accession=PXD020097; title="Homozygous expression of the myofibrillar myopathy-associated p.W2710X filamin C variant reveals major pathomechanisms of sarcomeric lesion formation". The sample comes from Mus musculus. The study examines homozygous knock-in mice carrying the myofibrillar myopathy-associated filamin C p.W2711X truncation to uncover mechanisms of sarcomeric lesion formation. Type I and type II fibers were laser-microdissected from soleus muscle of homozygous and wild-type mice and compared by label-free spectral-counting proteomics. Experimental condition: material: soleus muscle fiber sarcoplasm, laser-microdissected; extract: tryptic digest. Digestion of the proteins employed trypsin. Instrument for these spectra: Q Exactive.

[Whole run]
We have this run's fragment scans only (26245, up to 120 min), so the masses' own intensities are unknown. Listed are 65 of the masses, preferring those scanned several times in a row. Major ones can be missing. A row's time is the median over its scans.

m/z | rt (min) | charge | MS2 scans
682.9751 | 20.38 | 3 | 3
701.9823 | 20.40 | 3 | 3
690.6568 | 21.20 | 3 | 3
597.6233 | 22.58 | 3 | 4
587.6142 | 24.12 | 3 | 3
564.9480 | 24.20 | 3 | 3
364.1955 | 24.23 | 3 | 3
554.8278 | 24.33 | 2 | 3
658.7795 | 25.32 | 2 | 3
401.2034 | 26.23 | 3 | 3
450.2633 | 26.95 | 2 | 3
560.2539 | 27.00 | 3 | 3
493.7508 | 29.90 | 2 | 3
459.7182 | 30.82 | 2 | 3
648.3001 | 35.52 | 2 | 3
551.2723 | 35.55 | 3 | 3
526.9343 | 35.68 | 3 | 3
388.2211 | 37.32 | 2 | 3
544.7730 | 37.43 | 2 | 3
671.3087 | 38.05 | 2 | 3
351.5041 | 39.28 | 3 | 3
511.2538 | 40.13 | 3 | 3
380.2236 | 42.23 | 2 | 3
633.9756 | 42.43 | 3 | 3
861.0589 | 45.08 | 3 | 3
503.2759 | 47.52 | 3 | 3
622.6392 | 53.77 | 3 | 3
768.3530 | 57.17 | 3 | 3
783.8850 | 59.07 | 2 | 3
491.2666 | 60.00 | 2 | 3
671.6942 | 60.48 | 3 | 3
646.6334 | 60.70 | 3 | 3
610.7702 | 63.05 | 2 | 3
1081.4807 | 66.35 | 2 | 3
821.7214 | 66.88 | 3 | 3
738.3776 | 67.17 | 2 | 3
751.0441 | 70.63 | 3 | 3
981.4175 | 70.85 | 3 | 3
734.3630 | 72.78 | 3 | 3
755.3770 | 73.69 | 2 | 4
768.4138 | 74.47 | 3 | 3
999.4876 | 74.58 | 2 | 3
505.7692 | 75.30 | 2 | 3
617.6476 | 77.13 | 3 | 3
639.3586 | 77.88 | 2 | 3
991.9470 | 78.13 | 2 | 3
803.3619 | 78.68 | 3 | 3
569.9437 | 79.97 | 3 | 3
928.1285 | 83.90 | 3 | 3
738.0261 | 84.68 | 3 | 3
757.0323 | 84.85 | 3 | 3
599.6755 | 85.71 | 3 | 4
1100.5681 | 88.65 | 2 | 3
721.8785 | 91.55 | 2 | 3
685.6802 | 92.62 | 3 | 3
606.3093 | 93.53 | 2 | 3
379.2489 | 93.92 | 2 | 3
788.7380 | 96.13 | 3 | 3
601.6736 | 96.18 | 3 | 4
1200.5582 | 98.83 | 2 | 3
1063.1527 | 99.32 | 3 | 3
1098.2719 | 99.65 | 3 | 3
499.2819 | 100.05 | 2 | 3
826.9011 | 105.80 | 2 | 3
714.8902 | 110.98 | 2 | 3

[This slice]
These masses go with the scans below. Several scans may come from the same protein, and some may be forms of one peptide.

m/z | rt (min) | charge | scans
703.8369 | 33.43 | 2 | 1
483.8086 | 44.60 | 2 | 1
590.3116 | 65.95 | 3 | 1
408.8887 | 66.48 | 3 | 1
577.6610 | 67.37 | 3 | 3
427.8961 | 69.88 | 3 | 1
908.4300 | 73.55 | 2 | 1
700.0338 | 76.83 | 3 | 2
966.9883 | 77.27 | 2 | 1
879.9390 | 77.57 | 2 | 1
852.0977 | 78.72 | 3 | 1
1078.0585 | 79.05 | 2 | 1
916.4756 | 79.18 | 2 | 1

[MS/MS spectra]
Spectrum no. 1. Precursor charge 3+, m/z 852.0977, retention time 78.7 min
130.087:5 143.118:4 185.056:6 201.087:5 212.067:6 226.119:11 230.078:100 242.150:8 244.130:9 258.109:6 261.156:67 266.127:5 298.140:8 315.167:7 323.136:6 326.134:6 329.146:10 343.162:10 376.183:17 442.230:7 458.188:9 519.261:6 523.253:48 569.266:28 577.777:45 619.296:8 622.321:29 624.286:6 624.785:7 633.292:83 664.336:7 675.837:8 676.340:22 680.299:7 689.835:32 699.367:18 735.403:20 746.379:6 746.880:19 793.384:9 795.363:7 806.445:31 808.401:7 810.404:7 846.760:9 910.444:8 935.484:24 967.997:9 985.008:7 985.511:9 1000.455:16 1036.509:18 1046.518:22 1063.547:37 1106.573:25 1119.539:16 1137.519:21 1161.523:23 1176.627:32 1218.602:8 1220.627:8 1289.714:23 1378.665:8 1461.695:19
Interpretation: NN(+0.98)IDKLEGDHQLIQEALVFDNK
Assignment confidence: 0.80
Alternative assignments: N(+0.98)NIDKLEGDHQLIQEALVFDNK, probability 0.20
Protein: Alpha-actinin-2 (Actn2, Q9JI91)
Peak assignments, taking the likeliest candidate:
130.087	y1-NH3
201.087	int(EA)
212.067	b2-H2O
230.078	b2
242.150	int(QL)
244.130	y2-NH3
258.109	int(QE)
261.156	y2
266.127	int(HQ)
315.167	a3
326.134	b3-NH3
329.146	int(QEA)
343.162	b3
376.183	y3
442.230	int(IQEA)
458.188	b4
523.253	y4
569.266	b10 2+
622.321	y5
624.286	b11-H2O 2+
624.785	b11-NH3 2+
633.292	b11 2+
689.835	b12 2+
699.367	b6
735.403	y6
746.379	b13 2+
806.445	y7
810.404	b14 2+
910.444	b16 2+
935.484	y8
985.008	y17 2+
985.511	y17 2+ iso1
1000.455	b9
1046.518	y9-NH3
1063.547	y9
1106.573	y19 2+
1137.519	b10
1176.627	y10
1220.627	y21 2+
1289.714	y11
1378.665	b12

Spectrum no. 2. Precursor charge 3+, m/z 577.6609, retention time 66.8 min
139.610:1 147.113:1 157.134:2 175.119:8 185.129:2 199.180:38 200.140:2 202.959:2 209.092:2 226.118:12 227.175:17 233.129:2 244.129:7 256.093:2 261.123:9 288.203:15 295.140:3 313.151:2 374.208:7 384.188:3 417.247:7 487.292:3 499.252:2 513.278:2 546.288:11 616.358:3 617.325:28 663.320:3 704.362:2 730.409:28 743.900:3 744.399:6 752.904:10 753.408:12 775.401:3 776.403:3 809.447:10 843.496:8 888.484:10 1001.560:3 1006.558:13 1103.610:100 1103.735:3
Interpretation: ILASDKPYILAEELR
Assignment confidence: 0.99
Protein: Alpha-actinin-2 (Actn2, Q9JI91)
Peak assignments:
157.134	int(LA-CO)
175.119	y1
185.129	int(LA)
199.180	a2
227.175	b2
233.129	int(PY-CO)
244.129	int(DK)
261.123	int(PY)
288.203	y2
374.208	int(PYI)
417.247	y3
487.292	int(PYIL)
546.288	y4
616.358	y10 2+
617.325	y5
730.409	y6
743.900	y13-H2O 2+
752.904	y13 2+
753.408	y13 2+ iso1
809.447	y14 2+
843.496	y7
888.484	b8
1001.560	b9
1006.558	y8
1103.610	y9

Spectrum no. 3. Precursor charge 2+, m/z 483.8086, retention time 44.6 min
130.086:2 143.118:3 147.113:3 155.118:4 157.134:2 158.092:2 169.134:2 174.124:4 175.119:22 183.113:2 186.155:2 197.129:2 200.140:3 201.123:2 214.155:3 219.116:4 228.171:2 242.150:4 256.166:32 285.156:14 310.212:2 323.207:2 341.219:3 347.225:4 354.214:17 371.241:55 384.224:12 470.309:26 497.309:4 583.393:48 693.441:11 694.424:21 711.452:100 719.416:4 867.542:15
Interpretation: VK(+27.99)QLVPVR
Assignment confidence: 0.90
Protein: Alpha-actinin-2 (Actn2, Q9JI91)
Peak assignments:
158.092	y1-NH3
169.134	int(VP-CO)
175.119	y1
197.129	int(VP)
214.155	int(QL-CO)
228.171	a2
242.150	int(QL)
256.166	b2
285.156	int(K(+27.99)Q)
310.212	int(LVP)
341.219	int(QLV)
354.214	y3-NH3
371.241	y3
384.224	b3
470.309	y4
497.309	b4
583.393	y5
694.424	y6-NH3
711.452	y6
867.542	y7

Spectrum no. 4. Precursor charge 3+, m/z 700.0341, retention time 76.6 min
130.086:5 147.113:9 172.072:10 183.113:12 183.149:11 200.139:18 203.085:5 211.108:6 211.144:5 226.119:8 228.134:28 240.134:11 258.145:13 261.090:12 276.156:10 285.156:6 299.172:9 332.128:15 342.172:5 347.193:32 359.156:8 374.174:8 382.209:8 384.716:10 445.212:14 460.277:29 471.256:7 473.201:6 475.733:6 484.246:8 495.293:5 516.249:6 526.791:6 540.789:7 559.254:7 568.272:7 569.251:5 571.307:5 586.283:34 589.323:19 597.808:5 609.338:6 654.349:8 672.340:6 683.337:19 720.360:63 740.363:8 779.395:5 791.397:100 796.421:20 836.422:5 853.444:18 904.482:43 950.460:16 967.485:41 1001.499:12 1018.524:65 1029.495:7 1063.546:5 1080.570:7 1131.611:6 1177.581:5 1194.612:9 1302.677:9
Interpretation: LNKDDPIGNINLAMEIAEK
Assignment confidence: 0.99
Protein: Alpha-actinin-2 (Actn2, Q9JI91)
Peak assignments:
130.086	y1-NH3
147.113	y1
172.072	int(GN)
183.149	int(PI-CO)
200.139	a2
203.085	int(AM)
211.108	b2-NH3
211.144	int(PI)
228.134	b2
258.145	y2-H2O
261.090	int(ME)
276.156	y2
285.156	int(IGN)
299.172	int(NLA)
332.128	int(AME)
342.172	b6 2+
347.193	y3
359.156	int(KDD)
374.174	int(MEI)
382.209	int(PIGN)
445.212	int(LAME)
460.277	y4
471.256	b4
473.201	int(NKDD)
475.733	b9-NH3 2+
484.246	b9 2+
495.293	int(PIGNI)
540.789	b10 2+
568.272	b5-H2O
571.307	y5-H2O
586.283	b5
589.323	y5
597.808	b11 2+
609.338	int(PIGNIN)
654.349	b12 2+
683.337	b6
720.360	y6
779.395	b7-NH3
791.397	y7
796.421	b7
836.422	b8-NH3
853.444	b8
904.482	y8
950.460	b9-NH3
967.485	b9
1001.499	y9-NH3
1018.524	y9
1063.546	b10-NH3
1080.570	b10
1131.611	y10
1177.581	b11-NH3
1194.612	b11
1302.677	y12

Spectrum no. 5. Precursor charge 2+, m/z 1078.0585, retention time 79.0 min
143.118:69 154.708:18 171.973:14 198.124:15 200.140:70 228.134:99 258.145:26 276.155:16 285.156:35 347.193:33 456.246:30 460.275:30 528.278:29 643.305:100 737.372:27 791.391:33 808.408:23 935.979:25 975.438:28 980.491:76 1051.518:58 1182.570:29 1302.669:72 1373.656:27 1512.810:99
Interpretation: (+57.02)-LNKDDPIGNINLAMEIAEK
Assignment confidence: 0.35
Protein: Alpha-actinin-2 (Actn2, Q9JI91), if the peptide is right
Peak assignments:
143.118	a1
200.140	int(NI-CO)
228.134	int(NI)
258.145	y2-H2O
276.155	y2
285.156	b2
347.193	y3
460.275	y4
528.278	b4
643.305	b5
791.391	y7
935.979	y17 2+
1302.669	y12
1512.810	y14

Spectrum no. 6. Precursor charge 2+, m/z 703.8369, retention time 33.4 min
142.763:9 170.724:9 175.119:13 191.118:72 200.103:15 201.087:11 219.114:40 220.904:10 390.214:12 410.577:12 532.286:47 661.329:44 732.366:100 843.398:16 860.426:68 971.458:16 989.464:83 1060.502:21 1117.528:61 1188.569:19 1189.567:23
Interpretation: AFAGAEQAETAANR
Assignment confidence: 0.99
Protein: Alpha-actinin-2 (Actn2, Q9JI91) (or a close relative)
Peak assignments:
175.119	y1
191.118	a2
200.103	int(QA)
201.087	int(AE)
219.114	b2
532.286	y5
661.329	y6
732.366	y7
843.398	y8-NH3
860.426	y8
971.458	y9-H2O
989.464	y9
1060.502	y10
1117.528	y11
1188.569	y12
1189.567	y12 iso1

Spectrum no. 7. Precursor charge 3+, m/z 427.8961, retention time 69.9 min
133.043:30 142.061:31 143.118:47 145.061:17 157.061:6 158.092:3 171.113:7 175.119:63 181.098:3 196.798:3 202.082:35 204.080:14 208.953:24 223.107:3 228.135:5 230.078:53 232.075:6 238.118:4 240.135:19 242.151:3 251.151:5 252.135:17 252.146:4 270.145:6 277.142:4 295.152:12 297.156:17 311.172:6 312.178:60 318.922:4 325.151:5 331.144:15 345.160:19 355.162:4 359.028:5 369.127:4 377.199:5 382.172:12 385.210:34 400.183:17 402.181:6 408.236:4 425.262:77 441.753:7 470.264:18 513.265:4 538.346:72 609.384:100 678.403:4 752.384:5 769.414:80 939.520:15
Interpretation: (+57.02)-DGLGLC(+57.02)ALIHR
Assignment confidence: 0.65
Alternative assignments: D(+57.02)GLGLC(+57.02)ALIHR, probability 0.05
Protein: Alpha-actinin-2 (Actn2, Q9JI91), if the peptide is right
Peak assignments, taking the likeliest candidate:
133.043	imm(C(cam))
143.118	int(GL-CO)
145.061	a1
158.092	y1-NH3
171.113	int(GL)
175.119	y1
202.082	a2
204.080	int(C(+57.02)A-CO)
228.135	int(GLG)
230.078	b2
232.075	int(C(+57.02)A)
251.151	int(IH)
295.152	y2-NH3
312.178	y2
325.151	b3-H2O
331.144	int(GLC(+57.02))
345.160	int(LC(+57.02)A)
382.172	b4-H2O
385.210	y6 2+
400.183	b4
402.181	int(GLC(+57.02)A)
408.236	y3-NH3
425.262	y3
441.753	y7 2+
470.264	y8 2+
513.265	b5
538.346	y4
609.384	y5
752.384	y6-NH3
769.414	y6
939.520	y8

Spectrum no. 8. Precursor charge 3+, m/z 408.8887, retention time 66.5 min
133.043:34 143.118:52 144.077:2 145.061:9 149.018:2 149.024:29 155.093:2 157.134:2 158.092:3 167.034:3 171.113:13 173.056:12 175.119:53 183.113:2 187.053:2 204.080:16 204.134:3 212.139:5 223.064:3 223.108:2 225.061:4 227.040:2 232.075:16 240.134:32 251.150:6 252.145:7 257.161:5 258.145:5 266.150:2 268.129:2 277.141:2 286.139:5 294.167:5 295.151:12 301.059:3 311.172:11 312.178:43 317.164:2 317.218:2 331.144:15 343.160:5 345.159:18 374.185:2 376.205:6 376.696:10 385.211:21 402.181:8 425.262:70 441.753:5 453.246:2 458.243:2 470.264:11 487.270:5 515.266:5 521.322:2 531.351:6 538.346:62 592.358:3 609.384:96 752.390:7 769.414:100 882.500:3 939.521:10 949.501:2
Interpretation: DGLGLC(+57.02)ALIHR
Assignment confidence: 0.99
Protein: Alpha-actinin-2 (Actn2, Q9JI91)
Peak assignments:
133.043	imm(C(cam))
143.118	int(GL-CO)
145.061	a2
158.092	y1-NH3
171.113	int(GL)
173.056	b2
175.119	y1
204.080	int(C(+57.02)A-CO)
232.075	int(C(+57.02)A)
251.150	int(IH)
258.145	a3
268.129	b3-H2O
286.139	b3
294.167	y2-H2O
295.151	y2-NH3
312.178	y2
331.144	int(GLC(+57.02))
343.160	b4
345.159	int(LC(+57.02)A)
376.696	y6-NH3 2+
385.211	y6 2+
402.181	int(GLC(+57.02)A)
425.262	y3
441.753	y7 2+
458.243	int(LC(+57.02)AL)
470.264	y8 2+
521.322	y4-NH3
538.346	y4
592.358	y5-NH3
609.384	y5
752.390	y6-NH3
769.414	y6
882.500	y7
939.521	y8

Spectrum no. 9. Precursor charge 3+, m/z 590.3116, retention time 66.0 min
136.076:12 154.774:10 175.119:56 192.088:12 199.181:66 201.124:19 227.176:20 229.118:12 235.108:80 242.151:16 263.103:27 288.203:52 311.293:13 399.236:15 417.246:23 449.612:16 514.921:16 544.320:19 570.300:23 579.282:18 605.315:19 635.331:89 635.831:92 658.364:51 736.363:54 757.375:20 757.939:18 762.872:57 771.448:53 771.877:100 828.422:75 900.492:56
Relative to scan 2, this peptide measures about 37.95 Da heavier. The peaks in common include that scan's b2, y1, y2 and y3. Moved by the same mass, divided by the ion's charge: scan 2's y10 2+ to 635.331, y13 2+ to 771.877, y14 2+ to 828.422.
Interpretation: ILASDKPYILAEELR, carrying a calcium ion in place of two protons (+37.947 Da) at an undetermined site
Assignment confidence: 0.90
Protein: Alpha-actinin-2 (Actn2, Q9JI91)
Peak assignments:
136.076	imm(Y)
175.119	y1
199.181	a2
227.176	b2
288.203	y2
399.236	y3-H2O
417.246	y3
514.921	y13 3+
635.331	y10 2+
635.831	y10 2+ iso1
736.363	y12 2+
762.872	y13-H2O 2+
771.877	y13 2+
828.422	y14 2+

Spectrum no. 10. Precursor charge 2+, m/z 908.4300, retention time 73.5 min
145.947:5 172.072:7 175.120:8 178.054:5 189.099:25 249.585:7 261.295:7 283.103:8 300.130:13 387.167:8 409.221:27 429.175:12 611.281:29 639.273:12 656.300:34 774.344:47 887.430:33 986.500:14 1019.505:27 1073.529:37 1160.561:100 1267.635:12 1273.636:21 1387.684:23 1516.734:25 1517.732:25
Interpretation: (-17.03)-QAVM(+15.99)NSVFRQMSYAGK
Assignment confidence: 0.60
Protein: RNA-binding protein 7 (Rbm7, Q9CQT2), if the peptide is right
Peak assignments:
429.175	b4
639.273	y6-NH3
656.300	y6
1160.561	b10
1273.636	y11
1387.684	y12

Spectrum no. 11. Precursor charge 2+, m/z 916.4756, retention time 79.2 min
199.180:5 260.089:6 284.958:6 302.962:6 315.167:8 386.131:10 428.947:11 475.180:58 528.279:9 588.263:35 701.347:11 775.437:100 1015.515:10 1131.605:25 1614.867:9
Interpretation: (+27.99)-DSIMILQTQLDSAIQK
Assignment confidence: 0.35
Protein: Polyamine-modulated factor 1-binding protein 1 (Pmfbp1, Q9WVQ0), if the peptide is right
Peak assignments:
475.180	b4
588.263	b5
701.347	b6
1131.605	y10

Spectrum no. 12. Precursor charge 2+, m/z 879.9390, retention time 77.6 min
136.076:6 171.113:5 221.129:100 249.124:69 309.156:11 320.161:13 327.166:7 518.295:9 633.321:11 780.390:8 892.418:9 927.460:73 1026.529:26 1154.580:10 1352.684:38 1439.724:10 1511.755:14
Interpretation: TFASPTQVFFDSANVK
Assignment confidence: 0.99
Protein: ATP synthase F(1) complex subunit delta, mitochondrial (Atp5f1d, Q9D3D9)
Peak assignments:
221.129	a2
249.124	b2
309.156	int(PTQ-H2O)
320.161	b3
327.166	int(PTQ)
518.295	y5
633.321	y6
780.390	y7
927.460	y8
1026.529	y9
1154.580	y10
1352.684	y12
1439.724	y13

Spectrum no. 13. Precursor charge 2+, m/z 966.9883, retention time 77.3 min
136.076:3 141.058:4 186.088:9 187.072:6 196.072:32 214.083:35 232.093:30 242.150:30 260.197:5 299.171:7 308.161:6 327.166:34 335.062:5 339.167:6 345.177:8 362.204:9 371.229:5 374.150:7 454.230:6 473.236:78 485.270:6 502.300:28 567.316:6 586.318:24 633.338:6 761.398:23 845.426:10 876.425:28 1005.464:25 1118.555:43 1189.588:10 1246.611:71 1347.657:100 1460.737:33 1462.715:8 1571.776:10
Interpretation: (+57.02)-SSIQITGALEDQMNQLK
Assignment confidence: 0.75
Protein: Alpha-actinin-2 (Actn2, Q9JI91), if the peptide is right
Peak assignments:
214.083	b2-H2O
232.093	b2
242.150	int(IQ)
260.197	y2
327.166	b3-H2O
345.177	b3
371.229	y3-NH3
374.150	int(QMN)
473.236	b4
485.270	y4-NH3
502.300	y4
586.318	b5
633.338	y5
761.398	y6
876.425	y7
1005.464	y8
1118.555	y9
1189.588	y10
1246.611	y11
1347.657	y12
1460.737	y13
1571.776	y14-NH3

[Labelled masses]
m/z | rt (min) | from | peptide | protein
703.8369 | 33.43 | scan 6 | AFAGAEQAETAANR | Actn2 (or a close relative)
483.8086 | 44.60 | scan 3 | VK(+27.99)QLVPVR | Actn2
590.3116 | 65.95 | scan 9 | ILASDKPYILAEELR, carrying a calcium ion in place of two protons (+37.947 Da) at an undetermined site | Actn2
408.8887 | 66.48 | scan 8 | DGLGLC(+57.02)ALIHR | Actn2
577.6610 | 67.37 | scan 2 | ILASDKPYILAEELR | Actn2
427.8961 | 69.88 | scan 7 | (+57.02)-DGLGLC(+57.02)ALIHR (uncertain) | Actn2, if the peptide is right
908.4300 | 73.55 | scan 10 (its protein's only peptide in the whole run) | (-17.03)-QAVM(+15.99)NSVFRQMSYAGK (uncertain) | Rbm7, if the peptide is right (rests on one peptide)
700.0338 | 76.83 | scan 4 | LNKDDPIGNINLAMEIAEK | Actn2
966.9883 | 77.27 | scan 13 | (+57.02)-SSIQITGALEDQMNQLK (uncertain) | Actn2, if the peptide is right
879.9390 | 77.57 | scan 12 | TFASPTQVFFDSANVK | Atp5f1d
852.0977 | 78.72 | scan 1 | NN(+0.98)IDKLEGDHQLIQEALVFDNK (site uncertain) | Actn2
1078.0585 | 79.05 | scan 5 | (+57.02)-LNKDDPIGNINLAMEIAEK (only a guess) | Actn2, if the peptide is right
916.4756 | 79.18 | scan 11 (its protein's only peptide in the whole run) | (+27.99)-DSIMILQTQLDSAIQK (only a guess) | Pmfbp1, if the peptide is right (rests on one peptide)

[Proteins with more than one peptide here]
- Scans 1, 2, 3, 4, 6, 8 and 9: 6 peptides of Alpha-actinin-2 (Actn2, Q9JI91). These scans cover residues 182-192, 203-221, 255-268, 614-621, 690-711 and 837-851 of its 894 residues. 1 of the peptides could also come from a close relative. Scans 5, 7 and 13 may belong here too.